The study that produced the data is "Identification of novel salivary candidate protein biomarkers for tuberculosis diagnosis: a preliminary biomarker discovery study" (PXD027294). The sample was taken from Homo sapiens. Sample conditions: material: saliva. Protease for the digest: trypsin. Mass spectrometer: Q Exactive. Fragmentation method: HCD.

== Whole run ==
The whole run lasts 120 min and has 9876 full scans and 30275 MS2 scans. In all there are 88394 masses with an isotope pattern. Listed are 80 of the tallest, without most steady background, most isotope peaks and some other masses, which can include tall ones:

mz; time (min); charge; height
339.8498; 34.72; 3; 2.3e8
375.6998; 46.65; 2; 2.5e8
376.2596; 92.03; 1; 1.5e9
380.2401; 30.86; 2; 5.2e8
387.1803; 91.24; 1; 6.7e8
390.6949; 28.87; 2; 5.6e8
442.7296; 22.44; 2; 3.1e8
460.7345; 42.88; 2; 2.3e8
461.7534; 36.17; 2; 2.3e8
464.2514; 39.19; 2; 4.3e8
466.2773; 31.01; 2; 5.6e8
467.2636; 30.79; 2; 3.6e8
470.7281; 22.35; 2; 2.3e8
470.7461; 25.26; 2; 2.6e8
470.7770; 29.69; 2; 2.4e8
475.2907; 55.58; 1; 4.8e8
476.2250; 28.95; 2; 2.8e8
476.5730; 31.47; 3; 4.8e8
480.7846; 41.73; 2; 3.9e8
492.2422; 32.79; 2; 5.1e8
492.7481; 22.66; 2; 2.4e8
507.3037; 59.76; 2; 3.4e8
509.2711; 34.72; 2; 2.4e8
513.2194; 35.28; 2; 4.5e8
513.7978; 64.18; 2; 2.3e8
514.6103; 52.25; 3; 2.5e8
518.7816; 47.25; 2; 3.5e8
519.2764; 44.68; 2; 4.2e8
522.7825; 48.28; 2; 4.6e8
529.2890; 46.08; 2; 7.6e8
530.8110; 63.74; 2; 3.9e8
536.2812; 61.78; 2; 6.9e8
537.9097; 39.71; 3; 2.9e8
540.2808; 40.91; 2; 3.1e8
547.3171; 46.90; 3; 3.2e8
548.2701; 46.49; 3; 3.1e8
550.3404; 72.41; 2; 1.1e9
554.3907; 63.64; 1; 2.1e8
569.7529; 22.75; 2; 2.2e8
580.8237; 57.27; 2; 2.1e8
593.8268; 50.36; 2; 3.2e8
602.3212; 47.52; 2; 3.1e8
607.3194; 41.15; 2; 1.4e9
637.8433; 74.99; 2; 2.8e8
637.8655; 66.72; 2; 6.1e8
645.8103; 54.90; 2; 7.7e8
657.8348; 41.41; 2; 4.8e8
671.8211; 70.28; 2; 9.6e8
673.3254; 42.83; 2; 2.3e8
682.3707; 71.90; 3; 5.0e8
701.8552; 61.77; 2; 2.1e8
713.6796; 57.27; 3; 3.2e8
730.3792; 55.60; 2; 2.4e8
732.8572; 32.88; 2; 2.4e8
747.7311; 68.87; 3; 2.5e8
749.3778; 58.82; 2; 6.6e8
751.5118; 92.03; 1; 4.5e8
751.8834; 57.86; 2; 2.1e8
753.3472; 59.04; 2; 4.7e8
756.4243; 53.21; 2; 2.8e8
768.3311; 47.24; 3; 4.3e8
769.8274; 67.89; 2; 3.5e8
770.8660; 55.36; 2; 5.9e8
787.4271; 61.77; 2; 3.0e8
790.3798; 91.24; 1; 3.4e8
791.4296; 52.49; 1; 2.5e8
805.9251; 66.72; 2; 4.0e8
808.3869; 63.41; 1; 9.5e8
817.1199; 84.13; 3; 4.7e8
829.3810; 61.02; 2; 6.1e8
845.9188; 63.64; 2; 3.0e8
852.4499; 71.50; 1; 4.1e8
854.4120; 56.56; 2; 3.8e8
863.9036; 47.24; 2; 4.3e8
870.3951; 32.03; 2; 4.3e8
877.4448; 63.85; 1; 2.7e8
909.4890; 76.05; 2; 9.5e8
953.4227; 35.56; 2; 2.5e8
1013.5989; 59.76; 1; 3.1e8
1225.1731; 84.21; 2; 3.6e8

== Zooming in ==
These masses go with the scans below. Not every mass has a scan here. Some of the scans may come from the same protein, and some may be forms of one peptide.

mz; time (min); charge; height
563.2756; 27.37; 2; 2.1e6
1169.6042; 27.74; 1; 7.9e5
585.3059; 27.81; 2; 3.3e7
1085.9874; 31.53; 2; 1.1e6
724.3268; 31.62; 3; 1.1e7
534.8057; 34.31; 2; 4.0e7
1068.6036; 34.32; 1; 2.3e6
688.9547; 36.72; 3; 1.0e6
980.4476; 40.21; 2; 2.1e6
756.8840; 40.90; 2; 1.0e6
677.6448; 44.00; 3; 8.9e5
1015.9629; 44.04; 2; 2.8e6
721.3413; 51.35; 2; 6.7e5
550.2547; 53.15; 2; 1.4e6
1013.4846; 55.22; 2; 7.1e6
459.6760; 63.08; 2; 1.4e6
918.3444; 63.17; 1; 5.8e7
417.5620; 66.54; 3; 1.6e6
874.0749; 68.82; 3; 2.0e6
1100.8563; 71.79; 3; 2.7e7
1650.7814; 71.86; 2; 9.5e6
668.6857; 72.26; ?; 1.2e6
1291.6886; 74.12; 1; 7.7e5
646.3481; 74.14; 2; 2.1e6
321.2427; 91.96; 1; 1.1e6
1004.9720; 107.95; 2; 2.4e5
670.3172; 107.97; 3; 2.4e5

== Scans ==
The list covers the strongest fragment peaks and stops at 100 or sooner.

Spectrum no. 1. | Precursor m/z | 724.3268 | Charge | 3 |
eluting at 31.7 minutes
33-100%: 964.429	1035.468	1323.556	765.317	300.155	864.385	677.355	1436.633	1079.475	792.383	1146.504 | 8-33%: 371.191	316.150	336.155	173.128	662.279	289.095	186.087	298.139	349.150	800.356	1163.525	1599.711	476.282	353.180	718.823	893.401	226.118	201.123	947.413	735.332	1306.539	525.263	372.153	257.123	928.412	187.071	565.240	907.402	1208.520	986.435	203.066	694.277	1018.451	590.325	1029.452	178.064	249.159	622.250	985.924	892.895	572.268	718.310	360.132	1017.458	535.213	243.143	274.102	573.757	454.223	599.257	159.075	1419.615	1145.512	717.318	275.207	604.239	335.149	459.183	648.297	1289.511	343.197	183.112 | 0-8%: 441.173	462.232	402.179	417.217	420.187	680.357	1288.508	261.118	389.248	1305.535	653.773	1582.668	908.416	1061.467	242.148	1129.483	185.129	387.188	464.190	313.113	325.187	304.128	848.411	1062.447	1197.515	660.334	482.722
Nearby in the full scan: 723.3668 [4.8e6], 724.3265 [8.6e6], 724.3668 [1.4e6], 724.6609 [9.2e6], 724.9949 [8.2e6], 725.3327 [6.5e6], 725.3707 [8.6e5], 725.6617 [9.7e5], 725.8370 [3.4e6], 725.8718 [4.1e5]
Suggested sequence: LSDAGQYLC[Carbamidomethyl]QAGDDSNSNKK
How sure: 99%
Not ruled out: none close
From: Polymeric immunoglobulin receptor (PIGR, P01833)
Fragment annotation: int(DA-28) at 159.075; a2 at 173.128; b2-18 at 183.112; int(GQ) at 186.087; int(DA) at 187.071; b2 at 201.123; int(SD) at 203.066; int(NK) at 243.143; int(AGQ) at 257.123; int(SDA) at 274.102; y2 at 275.207; int(C[Carbamidomethyl]Q) at 289.095; b3-18 at 298.139; b3 at 316.150; int(GQY) at 349.150; int(C[Carbamidomethyl]QA) at 360.132; int(DAGQ) at 372.153; b4 at 387.188; y3 at 389.248; int(LC[Carbamidomethyl]Q) at 402.179; int(AGQY) at 420.187; int(GQYL) at 462.232; y4 at 476.282; y9^2 at 482.722; int(QYLC[Carbamidomethyl]) at 565.240; b6 at 572.268; y11-17^2 at 573.757; y5 at 590.325; y12-17^2 at 653.773; y6-17 at 660.334; y12^2 at 662.279; y6 at 677.355; b7-18 at 717.318; y13^2 at 718.823; b7 at 735.332; y7 at 792.383; y14^2 at 800.356; b8 at 848.411; y15^2 at 864.385; y16^2 at 892.895; y16^2 iso1 at 893.401; y8 at 907.402; y17^2 at 928.412; y9-17 at 947.413; y9 at 964.429; y18^2 at 985.924; y10-18 at 1017.458; y10-17 at 1018.451; y19^2 at 1029.452; y10 at 1035.468; y11-18 at 1145.512; y11-17 at 1146.504; y11 at 1163.525; y12-18 at 1305.535; y12-17 at 1306.539; y12 at 1323.556; y13-17 at 1419.615; y13 at 1436.633; y14-17 at 1582.668; y14 at 1599.711

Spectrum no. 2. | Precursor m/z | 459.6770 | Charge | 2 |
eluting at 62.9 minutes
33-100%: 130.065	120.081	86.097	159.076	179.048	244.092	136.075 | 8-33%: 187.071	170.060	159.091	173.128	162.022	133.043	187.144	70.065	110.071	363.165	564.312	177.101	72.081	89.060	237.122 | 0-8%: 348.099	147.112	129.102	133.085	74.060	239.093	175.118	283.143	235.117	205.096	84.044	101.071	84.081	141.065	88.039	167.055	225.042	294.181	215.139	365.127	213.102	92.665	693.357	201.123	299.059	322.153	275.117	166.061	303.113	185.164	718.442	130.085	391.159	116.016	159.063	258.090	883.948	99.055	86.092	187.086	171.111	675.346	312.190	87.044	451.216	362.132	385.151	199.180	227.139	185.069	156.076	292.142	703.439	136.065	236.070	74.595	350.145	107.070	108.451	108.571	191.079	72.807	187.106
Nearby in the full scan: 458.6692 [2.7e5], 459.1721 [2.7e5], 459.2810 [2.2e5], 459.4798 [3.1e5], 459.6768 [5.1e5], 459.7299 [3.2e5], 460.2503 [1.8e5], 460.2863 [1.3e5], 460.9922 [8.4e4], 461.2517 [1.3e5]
Suggested sequence: DAGFYWC[Carbamidomethyl]
How sure: 95%
Not ruled out: none close
From: Polymeric immunoglobulin receptor (PIGR, P01833)
Fragment annotation: a1 at 88.039; imm(F) at 120.081; imm(C(cam)) at 133.043; imm(Y) at 136.075; a2 at 159.076; imm(W) at 159.091; y1 at 179.048; b2 at 187.071; b3 at 244.092; a4 at 363.165; y2 at 365.127; b4 at 391.159

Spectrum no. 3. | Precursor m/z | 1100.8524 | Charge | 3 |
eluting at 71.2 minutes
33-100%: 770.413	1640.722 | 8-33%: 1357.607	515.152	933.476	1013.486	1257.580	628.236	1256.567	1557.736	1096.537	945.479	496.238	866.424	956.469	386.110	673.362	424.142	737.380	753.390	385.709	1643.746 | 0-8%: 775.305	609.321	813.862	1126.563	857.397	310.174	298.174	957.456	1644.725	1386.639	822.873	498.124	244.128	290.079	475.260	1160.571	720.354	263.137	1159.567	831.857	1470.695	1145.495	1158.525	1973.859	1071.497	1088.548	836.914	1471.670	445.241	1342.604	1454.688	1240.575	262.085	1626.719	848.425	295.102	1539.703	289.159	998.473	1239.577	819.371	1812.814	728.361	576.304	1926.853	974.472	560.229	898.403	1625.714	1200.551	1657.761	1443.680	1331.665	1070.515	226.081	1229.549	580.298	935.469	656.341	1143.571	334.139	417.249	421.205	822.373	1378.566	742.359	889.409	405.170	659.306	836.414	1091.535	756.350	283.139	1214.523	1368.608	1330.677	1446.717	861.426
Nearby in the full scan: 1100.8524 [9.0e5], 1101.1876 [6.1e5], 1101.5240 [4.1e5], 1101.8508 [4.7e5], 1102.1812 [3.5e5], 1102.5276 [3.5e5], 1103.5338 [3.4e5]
Suggested sequence: SPIFGPEEVN[Deamidated]SVEGNSVSITC[Carbamidomethyl]YYPPTSVNR
How sure: 95%
Not ruled out: none close
From: Polymeric immunoglobulin receptor (PIGR, P01833)
Fragment annotation: int(TC[Carbamidomethyl]) at 262.085; y2 at 289.159; b3 at 298.174; y7^2 at 385.709; a4 at 417.249; b4 at 445.241; y4 at 475.260; y5 at 576.304; y6-17 at 656.341; y6 at 673.362; b7 at 728.361; y7-17 at 753.390; y7 at 770.413; b8 at 857.397; y8 at 933.476; b9 at 956.469; b10 at 1071.497; y9 at 1096.537; b11 at 1158.525; b12-18 at 1239.577; b12-17 at 1240.575; y10 at 1256.567; b12 at 1257.580; y24-18^2 at 1342.604; y11 at 1357.607; b13-18 at 1368.608; b13 at 1386.639; y12 at 1470.695; b15-18 at 1539.703; b16-18 at 1626.719; b16 at 1644.725; b18-18 at 1812.814

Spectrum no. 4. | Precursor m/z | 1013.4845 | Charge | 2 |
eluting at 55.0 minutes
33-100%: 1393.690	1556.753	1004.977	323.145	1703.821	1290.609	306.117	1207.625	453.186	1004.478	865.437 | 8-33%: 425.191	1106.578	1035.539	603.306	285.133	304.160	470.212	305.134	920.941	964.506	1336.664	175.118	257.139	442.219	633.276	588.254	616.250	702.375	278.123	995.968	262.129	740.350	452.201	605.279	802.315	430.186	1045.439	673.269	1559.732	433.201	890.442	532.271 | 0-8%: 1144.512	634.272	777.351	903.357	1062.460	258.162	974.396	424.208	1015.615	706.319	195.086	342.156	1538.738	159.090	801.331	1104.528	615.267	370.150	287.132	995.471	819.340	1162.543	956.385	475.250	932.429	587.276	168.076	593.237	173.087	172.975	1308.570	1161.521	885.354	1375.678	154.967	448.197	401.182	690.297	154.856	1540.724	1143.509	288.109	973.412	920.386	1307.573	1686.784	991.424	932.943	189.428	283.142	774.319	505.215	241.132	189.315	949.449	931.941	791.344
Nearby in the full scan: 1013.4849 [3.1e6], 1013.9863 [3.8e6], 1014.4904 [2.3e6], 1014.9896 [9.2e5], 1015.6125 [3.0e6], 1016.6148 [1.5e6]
Suggested sequence: QGHFYGETAAVYVAVEER
How sure: 99%
Not ruled out: none close
From: Polymeric immunoglobulin receptor (PIGR, P01833)
Fragment annotation: b2-18 at 168.076; y1 at 175.118; int(GH) at 195.086; int(HF-28) at 257.139; int(HF) at 285.133; y2-17 at 287.132; y2 at 304.160; b3-18 at 305.134; b3-17 at 306.117; b3 at 323.145; int(GHF) at 342.156; y3 at 433.201; a4 at 442.219; int(HFY) at 448.197; b4-18 at 452.201; b4-17 at 453.186; b4 at 470.212; int(GHFY) at 505.215; y4 at 532.271; y5 at 603.306; a5 at 605.279; b5-18 at 615.267; b5-17 at 616.250; b5 at 633.276; b6-17 at 673.269; b6 at 690.297; y6 at 702.375; a7 at 791.344; b7-18 at 801.331; b7-17 at 802.315; b7 at 819.340; y7 at 865.437; b8-17 at 903.357; b8 at 920.386; y16^2 at 920.941; y17^2 at 949.449; y8 at 964.506; b9-18 at 973.412; b9-17 at 974.396; b9 at 991.424; p-18^2 at 1004.478; p-17^2 at 1004.977; y9 at 1035.539; b10-17 at 1045.439; b10 at 1062.460; y10 at 1106.578; b11-18 at 1143.509; b11 at 1161.521; y11 at 1207.625; b12-17 at 1307.573; b12-17 iso1 at 1308.570; y12 at 1336.664; y13-18 at 1375.678; y13 at 1393.690; y14-18 at 1538.738; y14 at 1556.753; y15-17 at 1686.784; y15 at 1703.821

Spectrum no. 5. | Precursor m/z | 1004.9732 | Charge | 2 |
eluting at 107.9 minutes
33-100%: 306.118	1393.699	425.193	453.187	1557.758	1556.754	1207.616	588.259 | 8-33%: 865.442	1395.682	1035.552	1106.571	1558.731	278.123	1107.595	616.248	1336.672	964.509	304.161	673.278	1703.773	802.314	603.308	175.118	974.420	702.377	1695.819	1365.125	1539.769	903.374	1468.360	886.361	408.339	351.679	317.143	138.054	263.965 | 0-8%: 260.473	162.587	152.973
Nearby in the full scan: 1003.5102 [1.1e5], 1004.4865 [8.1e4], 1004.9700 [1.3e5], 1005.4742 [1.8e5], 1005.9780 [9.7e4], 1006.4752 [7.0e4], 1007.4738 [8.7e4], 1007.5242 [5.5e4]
Relative to scan 4, this peptide measures about 17.02 Da lighter. The peaks in common include scan 4's y7, y8, y9, y10, y11, y12, y13 and y14. Moved by the same mass: that scan's b3 to 306.118, b4 to 453.187, b5 to 616.248, b6 to 673.278, b7 to 802.314.
Suggested sequence: [Gln->pyro-Glu]-QGHFYGETAAVYVAVEER
How sure: 99%
Not ruled out: none close
From: Polymeric immunoglobulin receptor (PIGR, P01833)
Fragment annotation: y1 at 175.118; a3 at 278.123; y2 at 304.161; b3 at 306.118; a4 at 425.193; b4 at 453.187; a5 at 588.259; y5 at 603.308; b5 at 616.248; b6 at 673.278; y6 at 702.377; b7 at 802.314; y7 at 865.442; b8 at 903.374; y8 at 964.509; y9 at 1035.552; y10 at 1106.571; y11 at 1207.616; y12 at 1336.672; y13 at 1393.699; y14 at 1556.754; y14 iso1 at 1557.758; b15-18 at 1558.731

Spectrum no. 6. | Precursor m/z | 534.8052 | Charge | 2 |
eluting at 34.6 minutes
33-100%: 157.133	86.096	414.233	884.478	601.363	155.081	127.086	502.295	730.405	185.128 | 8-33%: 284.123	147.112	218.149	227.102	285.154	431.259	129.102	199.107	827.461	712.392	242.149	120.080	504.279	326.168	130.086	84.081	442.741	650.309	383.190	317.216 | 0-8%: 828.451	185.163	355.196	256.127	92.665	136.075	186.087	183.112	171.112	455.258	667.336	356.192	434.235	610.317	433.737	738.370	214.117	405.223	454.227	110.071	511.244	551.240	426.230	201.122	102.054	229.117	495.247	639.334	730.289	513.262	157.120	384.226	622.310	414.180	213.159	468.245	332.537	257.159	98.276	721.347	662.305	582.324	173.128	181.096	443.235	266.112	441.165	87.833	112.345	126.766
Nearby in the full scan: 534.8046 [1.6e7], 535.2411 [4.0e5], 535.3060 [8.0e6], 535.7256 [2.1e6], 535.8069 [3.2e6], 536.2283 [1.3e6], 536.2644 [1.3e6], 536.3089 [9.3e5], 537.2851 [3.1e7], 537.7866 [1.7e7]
Suggested sequence: ALGPEVANVAK
How sure: 99%
Not ruled out: none close
From: Polymeric immunoglobulin receptor (PIGR, P01833)
Fragment annotation: imm(K-17) at 84.081; imm(L/I) at 86.096; imm(E) at 102.054; int(GP-28) at 127.086; y1-18 at 129.102; y1-17 at 130.086; y1 at 147.112; int(GP) at 155.081; a2 at 157.133; int(LG) at 171.112; b2 at 185.128; int(AN) at 186.087; int(PE-28) at 199.107; y2-17 at 201.122; int(NV) at 214.117; y2 at 218.149; int(PE) at 227.102; int(EV) at 229.117; b3 at 242.149; int(GPE-18) at 266.112; int(GPE) at 284.123; int(VAN) at 285.154; y3 at 317.216; int(PEV) at 326.168; int(ANVA) at 356.192; int(GPEV) at 383.190; y8-18^2 at 405.223; y8^2 at 414.233; y4 at 431.259; y9-18^2 at 433.737; y9-18^2 iso1 at 434.235; y9^2 at 442.741; b5 at 468.245; y5 at 502.295; int(PEVAN) at 511.244; y6 at 601.363; int(PEVANV) at 610.317; y7-18 at 712.392; y7 at 730.405; y8 at 827.461; y9 at 884.478

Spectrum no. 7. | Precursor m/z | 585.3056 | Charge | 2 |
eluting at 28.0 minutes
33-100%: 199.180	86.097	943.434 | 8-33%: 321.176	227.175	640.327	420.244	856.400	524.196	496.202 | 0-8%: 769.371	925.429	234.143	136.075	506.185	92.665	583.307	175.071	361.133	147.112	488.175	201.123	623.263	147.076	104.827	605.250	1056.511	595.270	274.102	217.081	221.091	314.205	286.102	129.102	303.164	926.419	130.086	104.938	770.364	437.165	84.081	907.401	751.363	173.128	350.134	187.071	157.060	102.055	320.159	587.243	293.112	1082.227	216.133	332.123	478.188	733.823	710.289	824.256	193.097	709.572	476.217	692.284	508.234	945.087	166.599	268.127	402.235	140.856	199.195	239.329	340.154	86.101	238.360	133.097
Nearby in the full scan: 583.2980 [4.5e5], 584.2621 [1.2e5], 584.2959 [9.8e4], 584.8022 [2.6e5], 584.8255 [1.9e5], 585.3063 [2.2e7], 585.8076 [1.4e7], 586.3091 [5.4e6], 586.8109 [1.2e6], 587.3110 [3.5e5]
Suggested sequence: LISSEGYVSSK
How sure: 99%
Not ruled out: none close
From: Polymeric immunoglobulin receptor (PIGR, P01833)
Fragment annotation: imm(K-17) at 84.081; imm(L/I) at 86.097; imm(E) at 102.055; y1-18 at 129.102; y1-17 at 130.086; imm(Y) at 136.075; int(SS-28) at 147.076; y1 at 147.112; int(SS-18) at 157.060; int(IS-28) at 173.128; int(SS) at 175.071; int(EG) at 187.071; int(GY-28) at 193.097; a2 at 199.180; int(IS) at 201.123; y2-18 at 216.133; int(SE) at 217.081; int(GY) at 221.091; b2 at 227.175; y2 at 234.143; int(SEG) at 274.102; y3-18 at 303.164; b3 at 314.205; int(GYV) at 320.159; y3 at 321.176; int(EGY-18) at 332.123; int(EGY) at 350.134; int(SSEG) at 361.133; y4-18 at 402.235; y4 at 420.244; int(SEGY) at 437.165; y5 at 583.307; y6 at 640.327; y7-18 at 751.363; y7 at 769.371; y8 at 856.400; y9-18 at 925.429; y9 at 943.434; y10 at 1056.511

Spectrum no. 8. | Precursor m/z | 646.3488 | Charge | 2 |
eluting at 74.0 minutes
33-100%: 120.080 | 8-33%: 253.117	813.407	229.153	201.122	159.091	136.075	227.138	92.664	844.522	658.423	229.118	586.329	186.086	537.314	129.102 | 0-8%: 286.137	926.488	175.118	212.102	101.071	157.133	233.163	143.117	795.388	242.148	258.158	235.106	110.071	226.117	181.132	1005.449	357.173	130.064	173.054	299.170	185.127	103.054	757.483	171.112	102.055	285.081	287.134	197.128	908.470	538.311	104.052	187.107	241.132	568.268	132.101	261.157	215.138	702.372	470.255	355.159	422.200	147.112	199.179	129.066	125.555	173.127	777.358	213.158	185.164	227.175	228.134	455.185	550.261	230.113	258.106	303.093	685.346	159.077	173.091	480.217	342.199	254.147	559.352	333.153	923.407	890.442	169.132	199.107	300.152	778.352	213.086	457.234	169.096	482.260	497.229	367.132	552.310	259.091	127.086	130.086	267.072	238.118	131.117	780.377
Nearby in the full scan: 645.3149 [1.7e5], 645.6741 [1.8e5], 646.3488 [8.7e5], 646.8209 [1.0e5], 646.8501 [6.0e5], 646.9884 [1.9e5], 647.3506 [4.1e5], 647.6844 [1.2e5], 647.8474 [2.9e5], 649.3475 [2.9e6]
Suggested sequence: LDIQGTGQLLFS
How sure: 99%
Not ruled out: none close
From: Polymeric immunoglobulin receptor (PIGR, P01833)
Fragment annotation: imm(Q) at 101.071; imm(F) at 120.080; a2 at 201.122; b2 at 229.118; y2-18 at 235.106; y2 at 253.117; int(QGT) at 287.134; int(IQG) at 299.170; b3 at 342.199; int(DIQ) at 357.173; b4 at 470.255; b7 at 685.346; b8-18 at 795.388; b8 at 813.407; b9-18 at 908.470; b9 at 926.488

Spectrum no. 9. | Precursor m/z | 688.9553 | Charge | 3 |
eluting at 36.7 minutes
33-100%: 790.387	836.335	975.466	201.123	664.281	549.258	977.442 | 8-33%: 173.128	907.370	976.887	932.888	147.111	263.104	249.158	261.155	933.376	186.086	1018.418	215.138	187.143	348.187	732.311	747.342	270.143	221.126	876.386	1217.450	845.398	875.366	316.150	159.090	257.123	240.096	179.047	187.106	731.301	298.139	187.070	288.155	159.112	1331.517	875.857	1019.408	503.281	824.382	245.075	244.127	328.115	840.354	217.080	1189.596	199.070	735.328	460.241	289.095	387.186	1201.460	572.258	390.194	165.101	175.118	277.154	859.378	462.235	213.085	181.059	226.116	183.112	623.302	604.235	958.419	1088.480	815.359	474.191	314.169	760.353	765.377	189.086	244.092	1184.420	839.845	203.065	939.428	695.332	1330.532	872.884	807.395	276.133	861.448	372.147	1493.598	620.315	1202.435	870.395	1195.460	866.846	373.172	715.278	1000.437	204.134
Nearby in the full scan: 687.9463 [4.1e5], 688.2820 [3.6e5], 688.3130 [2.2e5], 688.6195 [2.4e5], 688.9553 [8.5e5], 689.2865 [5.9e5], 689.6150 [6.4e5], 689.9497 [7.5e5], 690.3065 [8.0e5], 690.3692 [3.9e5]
Suggested sequence: no reliable match

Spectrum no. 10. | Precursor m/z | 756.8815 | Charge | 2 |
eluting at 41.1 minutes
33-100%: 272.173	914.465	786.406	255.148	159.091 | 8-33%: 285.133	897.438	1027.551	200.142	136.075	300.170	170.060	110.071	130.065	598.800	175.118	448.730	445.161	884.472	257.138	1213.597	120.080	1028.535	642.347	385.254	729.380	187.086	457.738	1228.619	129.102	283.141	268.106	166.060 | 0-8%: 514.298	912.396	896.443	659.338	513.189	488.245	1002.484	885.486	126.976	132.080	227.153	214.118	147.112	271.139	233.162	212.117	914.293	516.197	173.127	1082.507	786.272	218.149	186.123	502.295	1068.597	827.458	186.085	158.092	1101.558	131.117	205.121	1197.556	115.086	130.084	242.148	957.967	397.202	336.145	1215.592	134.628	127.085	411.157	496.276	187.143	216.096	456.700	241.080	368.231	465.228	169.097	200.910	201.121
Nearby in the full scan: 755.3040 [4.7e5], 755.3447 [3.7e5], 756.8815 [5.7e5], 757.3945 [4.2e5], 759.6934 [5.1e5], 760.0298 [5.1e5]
Against scan 6, the neutral mass is about 444.15 Da heavier. The peaks in common include that scan's y1, y2, y5, y8 and y9. Shifted by that mass: that scan's b5 to 912.396 (b8 here).
Suggested sequence: FHC[Carbamidomethyl]ALGPEVANVAK
How sure: 99%
Not ruled out: none close
From: Polymeric immunoglobulin receptor (PIGR, P01833)
Fragment annotation: imm(H) at 110.071; imm(F) at 120.080; y1-18 at 129.102; y1-17 at 130.084; y1 at 147.112; y2-17 at 201.121; y2 at 218.149; a2 at 257.138; b2 at 285.133; b3 at 445.161; b8^2 at 456.700; y5 at 502.295; b4 at 516.197; y8 at 827.458; y9 at 884.472; b8 at 912.396; y11 at 1068.597; b10 at 1082.507; y12 at 1228.619

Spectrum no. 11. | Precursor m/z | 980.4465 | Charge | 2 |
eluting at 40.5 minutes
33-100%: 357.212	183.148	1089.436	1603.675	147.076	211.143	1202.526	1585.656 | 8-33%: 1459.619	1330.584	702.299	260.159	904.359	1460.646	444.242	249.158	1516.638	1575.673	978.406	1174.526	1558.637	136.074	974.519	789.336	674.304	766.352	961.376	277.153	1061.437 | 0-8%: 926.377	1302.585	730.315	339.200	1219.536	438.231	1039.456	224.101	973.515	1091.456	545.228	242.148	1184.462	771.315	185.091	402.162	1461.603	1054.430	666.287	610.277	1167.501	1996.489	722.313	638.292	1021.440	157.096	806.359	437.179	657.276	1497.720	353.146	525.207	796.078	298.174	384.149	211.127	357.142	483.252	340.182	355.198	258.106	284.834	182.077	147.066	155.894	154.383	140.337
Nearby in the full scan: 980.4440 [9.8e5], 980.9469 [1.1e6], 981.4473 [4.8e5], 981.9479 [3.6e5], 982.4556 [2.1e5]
Suggested sequence: YLC[Carbamidomethyl]GAHSDGQLQEGSPIQ
How sure: 99%
Not ruled out: none close
From: Polymeric immunoglobulin receptor (PIGR, P01833)
Fragment annotation: imm(Y) at 136.074; y1 at 147.076; int(SP-28) at 157.096; int(PI-28) at 183.148; int(SP) at 185.091; int(PI) at 211.143; y2-18 at 242.148; a2 at 249.158; int(QE) at 258.106; y2 at 260.159; b2 at 277.153; int(SPI) at 298.174; y3-18 at 339.200; y3-17 at 340.182; int(GSPI) at 355.198; y3 at 357.212; int(QEGS) at 402.162; b3 at 437.179; y4 at 444.242; y5-18 at 483.252; b10^2 at 545.228; b12-17^2 at 657.276; a6 at 674.304; b6 at 702.299; b13^2 at 730.315; b7-18 at 771.315; b7 at 789.336; b8 at 904.359; b9 at 961.376; a10 at 1061.437; b10 at 1089.436; a11 at 1174.526; b11 at 1202.526; a12 at 1302.585; b12 at 1330.584; b13 at 1459.619; b14 at 1516.638; a15 at 1575.673; b15-18 at 1585.656; b15 at 1603.675

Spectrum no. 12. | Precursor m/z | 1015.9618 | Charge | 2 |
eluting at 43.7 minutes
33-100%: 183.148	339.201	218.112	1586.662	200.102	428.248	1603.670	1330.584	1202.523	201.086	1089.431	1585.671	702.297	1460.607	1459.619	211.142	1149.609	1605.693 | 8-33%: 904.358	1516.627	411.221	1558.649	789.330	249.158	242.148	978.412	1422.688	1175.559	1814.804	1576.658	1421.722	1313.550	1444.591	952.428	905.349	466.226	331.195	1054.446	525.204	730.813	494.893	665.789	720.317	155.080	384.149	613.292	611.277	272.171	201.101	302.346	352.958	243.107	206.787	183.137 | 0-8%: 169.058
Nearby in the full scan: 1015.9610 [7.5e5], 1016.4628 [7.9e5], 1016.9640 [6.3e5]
Relative to scan 11, this peptide measures about 71.03 Da heavier. Shared peaks include scan 11's b7, b8, b10, b11, b12, b13, b14 and b15. Moved by the same mass: scan 11's y1 to 218.112 (y2 here), y2 to 331.195 (y3 here), y3 to 428.248 (y4 here).
Suggested sequence: YLC[Carbamidomethyl]GAHSDGQLQEGSPIQA
How sure: 99%
Not ruled out: none close
From: Polymeric immunoglobulin receptor (PIGR, P01833)
Fragment annotation: int(PI-28) at 183.148; y2-18 at 200.102; y2-17 at 201.086; int(PI) at 211.142; y2 at 218.112; int(QL) at 242.148; a2 at 249.158; y3 at 331.195; int(PIQ) at 339.201; y4-17 at 411.221; y4 at 428.248; b12^2 at 665.789; b6 at 702.297; b7 at 789.330; b8 at 904.358; b10 at 1089.431; b11 at 1202.523; b12-17 at 1313.550; b12 at 1330.584; b13 at 1459.619; b14 at 1516.627; b15-18 at 1585.671; b15-18 iso1 at 1586.662; b15 at 1603.670

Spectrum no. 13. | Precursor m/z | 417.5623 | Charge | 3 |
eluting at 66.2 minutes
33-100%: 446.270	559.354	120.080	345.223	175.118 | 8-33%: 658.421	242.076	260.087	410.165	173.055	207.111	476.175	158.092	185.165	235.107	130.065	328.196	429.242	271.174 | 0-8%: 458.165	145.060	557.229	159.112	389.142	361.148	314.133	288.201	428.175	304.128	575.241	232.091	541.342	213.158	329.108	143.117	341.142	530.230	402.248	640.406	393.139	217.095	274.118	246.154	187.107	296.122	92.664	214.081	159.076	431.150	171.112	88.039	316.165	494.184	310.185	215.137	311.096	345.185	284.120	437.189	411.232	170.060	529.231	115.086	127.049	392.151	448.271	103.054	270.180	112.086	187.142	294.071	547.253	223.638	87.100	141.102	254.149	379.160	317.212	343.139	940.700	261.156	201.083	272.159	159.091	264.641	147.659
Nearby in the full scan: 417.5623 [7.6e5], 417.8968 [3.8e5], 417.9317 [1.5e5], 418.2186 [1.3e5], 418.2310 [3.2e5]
Suggested sequence: DGSFSVVITGLR
How sure: 99%
Not ruled out: none close
From: Polymeric immunoglobulin receptor (PIGR, P01833)
Fragment annotation: a1 at 88.039; imm(R-17) at 112.086; imm(F) at 120.080; int(GL-28) at 143.117; a2 at 145.060; y1-17 at 158.092; int(TG) at 159.076; int(SV-28) at 159.112; int(GL) at 171.112; b2 at 173.055; y1 at 175.118; int(VI-28) at 185.165; int(SV) at 187.107; int(IT-28) at 187.142; int(SF-28) at 207.111; int(VI) at 213.158; int(IT) at 215.137; int(SF-18) at 217.095; y4^2 at 223.638; a3 at 232.091; int(SF) at 235.107; b3-18 at 242.076; int(ITG-18) at 254.149; b3 at 260.087; y2-17 at 271.174; int(ITG) at 272.159; y2 at 288.201; y3-17 at 328.196; y3 at 345.223; int(GSFS) at 379.160; b4-18 at 389.142; y4-17 at 429.242; y4 at 446.270; b5-18 at 476.175; b5 at 494.184; y5-18 at 541.342; y5 at 559.354; b6-18 at 575.241; y6-18 at 640.406; y6 at 658.421

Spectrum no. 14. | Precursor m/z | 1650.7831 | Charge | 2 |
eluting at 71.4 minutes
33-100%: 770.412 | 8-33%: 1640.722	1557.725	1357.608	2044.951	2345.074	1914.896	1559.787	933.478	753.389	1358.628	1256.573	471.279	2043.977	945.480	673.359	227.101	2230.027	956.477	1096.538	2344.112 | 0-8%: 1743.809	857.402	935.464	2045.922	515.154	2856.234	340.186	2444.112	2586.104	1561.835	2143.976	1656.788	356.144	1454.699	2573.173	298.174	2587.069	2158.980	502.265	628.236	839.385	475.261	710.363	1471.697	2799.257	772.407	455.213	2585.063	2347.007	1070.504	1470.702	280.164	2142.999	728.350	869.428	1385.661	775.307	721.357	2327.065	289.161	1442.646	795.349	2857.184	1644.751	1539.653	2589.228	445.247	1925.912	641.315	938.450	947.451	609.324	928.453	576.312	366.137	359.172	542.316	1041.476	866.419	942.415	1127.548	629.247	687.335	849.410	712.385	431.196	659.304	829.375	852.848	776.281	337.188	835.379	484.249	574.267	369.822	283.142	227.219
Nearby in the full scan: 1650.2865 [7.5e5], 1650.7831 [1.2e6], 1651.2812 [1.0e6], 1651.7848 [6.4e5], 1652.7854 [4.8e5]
Suggested sequence: SPIFGPEEVNSVEGNSVSITC[Carbamidomethyl]YYPPTSVNR as its M+1 isotope
How sure: 45%
Not ruled out: SPIFGPEEVN[Deamidated]SVEGNSVSITC[Carbamidomethyl]YYPPTSVNR, probability 20%; SPIFGPEEVNSVEGN[Deamidated]SVSITC[Carbamidomethyl]YYPPTSVNR, probability 15%
From: Polymeric immunoglobulin receptor (PIGR, P01833)
Fragment annotation, assuming the first: int(PE) at 227.101; b3-18 at 280.164; y2 at 289.161; b3 at 298.174; int(PEE) at 356.144; b4 at 445.247; int(PEEV) at 455.213; y4 at 475.261; b5-18 at 484.249; b5 at 502.265; y5 at 576.312; y6 at 673.359; b7-18 at 710.363; b7 at 728.350; y7-17 at 753.389; y7 at 770.412; b8-18 at 839.385; b8 at 857.402; y8 at 933.478; b9-18 at 938.450; b9 at 956.477; b10 at 1070.504; y9 at 1096.538; y10 at 1256.573; y11 at 1357.608; b13 at 1385.661; y12 at 1470.702; y12 iso1 at 1471.697; y13 at 1557.725; y14 at 1656.788; y15 at 1743.809; y17 at 1914.896; b19-17 at 1925.912; b20 at 2043.977; y19 at 2142.999; y20 at 2230.027; y21-17 at 2327.065; y21 at 2344.112

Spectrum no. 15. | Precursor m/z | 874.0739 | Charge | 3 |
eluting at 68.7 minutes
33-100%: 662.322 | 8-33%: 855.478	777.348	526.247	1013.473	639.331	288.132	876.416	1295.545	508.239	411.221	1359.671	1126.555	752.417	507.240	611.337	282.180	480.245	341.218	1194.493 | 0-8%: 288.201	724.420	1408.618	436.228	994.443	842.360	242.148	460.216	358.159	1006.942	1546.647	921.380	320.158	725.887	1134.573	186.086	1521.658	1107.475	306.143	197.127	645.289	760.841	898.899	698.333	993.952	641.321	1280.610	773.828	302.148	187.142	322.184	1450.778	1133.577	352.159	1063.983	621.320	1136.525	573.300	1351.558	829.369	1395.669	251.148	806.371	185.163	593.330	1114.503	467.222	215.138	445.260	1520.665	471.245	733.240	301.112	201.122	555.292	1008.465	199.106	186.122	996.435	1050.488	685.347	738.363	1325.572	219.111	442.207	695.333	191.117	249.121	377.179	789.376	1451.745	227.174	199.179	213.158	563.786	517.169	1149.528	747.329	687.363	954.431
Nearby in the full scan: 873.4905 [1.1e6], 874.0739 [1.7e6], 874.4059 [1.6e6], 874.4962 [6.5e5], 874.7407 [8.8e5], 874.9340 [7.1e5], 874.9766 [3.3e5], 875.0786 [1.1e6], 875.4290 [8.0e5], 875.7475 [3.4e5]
Suggested sequence: GTFSQLSELHC[Trioxidation]DKLHVDPENFR
How sure: 90%
Not ruled out: none close
From: Hemoglobin subunit delta (HBD, P02042) (or a close relative)
Fragment annotation: b3-18 at 288.132; b3 at 306.143; y2 at 322.184; int(HVD) at 352.159; y3 at 436.228; int(SELH) at 467.222; y8^2 at 507.240; int(LHC[Trioxidation]D) at 517.169; y9^2 at 563.786; y5-17 at 645.289; y5 at 662.322; y11^2 at 685.347; y12^2 at 760.841; y6 at 777.348; y13^2 at 829.369; y7 at 876.416; y16^2 at 993.952; y8 at 1013.473; y17^2 at 1050.488; y9 at 1126.555; y19-17^2 at 1149.528; y12 at 1520.665; y12 iso1 at 1521.658

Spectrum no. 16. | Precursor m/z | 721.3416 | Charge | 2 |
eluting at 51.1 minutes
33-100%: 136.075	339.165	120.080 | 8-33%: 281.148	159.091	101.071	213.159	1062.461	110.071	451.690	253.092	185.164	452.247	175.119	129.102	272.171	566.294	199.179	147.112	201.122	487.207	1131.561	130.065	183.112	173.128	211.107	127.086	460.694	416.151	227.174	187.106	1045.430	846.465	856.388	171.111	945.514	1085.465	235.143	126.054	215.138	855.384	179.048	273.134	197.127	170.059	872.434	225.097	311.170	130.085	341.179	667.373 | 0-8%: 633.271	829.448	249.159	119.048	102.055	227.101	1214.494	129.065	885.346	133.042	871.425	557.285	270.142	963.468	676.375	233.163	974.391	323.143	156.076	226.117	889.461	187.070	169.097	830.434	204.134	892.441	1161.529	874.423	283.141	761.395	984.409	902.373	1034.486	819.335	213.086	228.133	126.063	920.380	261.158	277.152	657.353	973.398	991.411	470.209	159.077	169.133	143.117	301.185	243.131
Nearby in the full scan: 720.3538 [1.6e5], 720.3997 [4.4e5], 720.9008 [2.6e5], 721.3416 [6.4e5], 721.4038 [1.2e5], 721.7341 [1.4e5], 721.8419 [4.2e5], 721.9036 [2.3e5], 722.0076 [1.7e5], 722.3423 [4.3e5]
Relative to scan 4, the neutral mass is about 584.29 Da lighter. The peaks in common include that scan's b3, b4, b5, b7, b8, b9, b10 and b11. Shifted by that mass: scan 4's y7 to 281.148 (y2 here).
Suggested sequence: QGHFYGETAAVYV
How sure: 99%
Not ruled out: none close
From: Polymeric immunoglobulin receptor (PIGR, P01833)
Fragment annotation: a1 at 101.071; imm(E) at 102.055; imm(H) at 110.071; imm(F) at 120.080; imm(Y) at 136.075; y2 at 281.148; b3 at 323.143; b8-18^2 at 451.690; b8^2 at 460.694; b4 at 470.209; b9-18^2 at 487.207; b5 at 633.271; b7 at 819.335; b8-18 at 902.373; b8 at 920.380; b9-18 at 973.398; b9-17 at 974.391; b9 at 991.411; b10-17 at 1045.430; b10 at 1062.461; b11 at 1161.529

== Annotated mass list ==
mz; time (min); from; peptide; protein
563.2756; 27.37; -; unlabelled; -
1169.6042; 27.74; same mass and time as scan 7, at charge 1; LISSEGYVSSK; PIGR
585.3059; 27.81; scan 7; LISSEGYVSSK; PIGR
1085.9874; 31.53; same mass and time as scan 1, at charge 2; LSDAGQYLC[Carbamidomethyl]QAGDDSNSNKK; PIGR
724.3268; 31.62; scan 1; LSDAGQYLC[Carbamidomethyl]QAGDDSNSNKK; PIGR
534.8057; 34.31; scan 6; ALGPEVANVAK; PIGR
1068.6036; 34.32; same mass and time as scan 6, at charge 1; ALGPEVANVAK; PIGR
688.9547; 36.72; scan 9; unlabelled; -
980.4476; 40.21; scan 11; YLC[Carbamidomethyl]GAHSDGQLQEGSPIQ; PIGR
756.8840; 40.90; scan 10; FHC[Carbamidomethyl]ALGPEVANVAK; PIGR
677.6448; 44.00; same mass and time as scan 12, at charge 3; YLC[Carbamidomethyl]GAHSDGQLQEGSPIQA; PIGR
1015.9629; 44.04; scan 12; YLC[Carbamidomethyl]GAHSDGQLQEGSPIQA; PIGR
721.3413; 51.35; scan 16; QGHFYGETAAVYV; PIGR
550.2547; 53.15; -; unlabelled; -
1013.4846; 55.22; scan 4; QGHFYGETAAVYVAVEER; PIGR
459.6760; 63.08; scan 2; DAGFYWC[Carbamidomethyl]; PIGR
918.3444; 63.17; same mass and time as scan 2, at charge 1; DAGFYWC[Carbamidomethyl]; PIGR
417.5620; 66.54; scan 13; DGSFSVVITGLR; PIGR
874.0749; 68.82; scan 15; GTFSQLSELHC[Trioxidation]DKLHVDPENFR; HBD (or a close relative)
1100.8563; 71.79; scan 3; SPIFGPEEVN[Deamidated]SVEGNSVSITC[Carbamidomethyl]YYPPTSVNR; PIGR
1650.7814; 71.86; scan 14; SPIFGPEEVNSVEGNSVSITC[Carbamidomethyl]YYPPTSVNR as its M+1 isotope (modification uncertain); PIGR
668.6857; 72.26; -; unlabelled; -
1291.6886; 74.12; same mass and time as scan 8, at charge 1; LDIQGTGQLLFS; PIGR
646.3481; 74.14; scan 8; LDIQGTGQLLFS; PIGR
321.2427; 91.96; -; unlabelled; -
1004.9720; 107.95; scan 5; [Gln->pyro-Glu]-QGHFYGETAAVYVAVEER; PIGR
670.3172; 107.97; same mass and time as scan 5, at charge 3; [Gln->pyro-Glu]-QGHFYGETAAVYVAVEER; PIGR

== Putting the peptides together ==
- Scans 1, 2, 3, 4, 5, 6, 7, 8, 10, 11, 12, 13, 14 and 16: 12 peptides of Polymeric immunoglobulin receptor (PIGR, P01833). These scans cover residues 20-49, 67-77, 193-204, 212-231, 255-268, 305-316, 323-341, 435-441 and 548-565 of its 764 residues.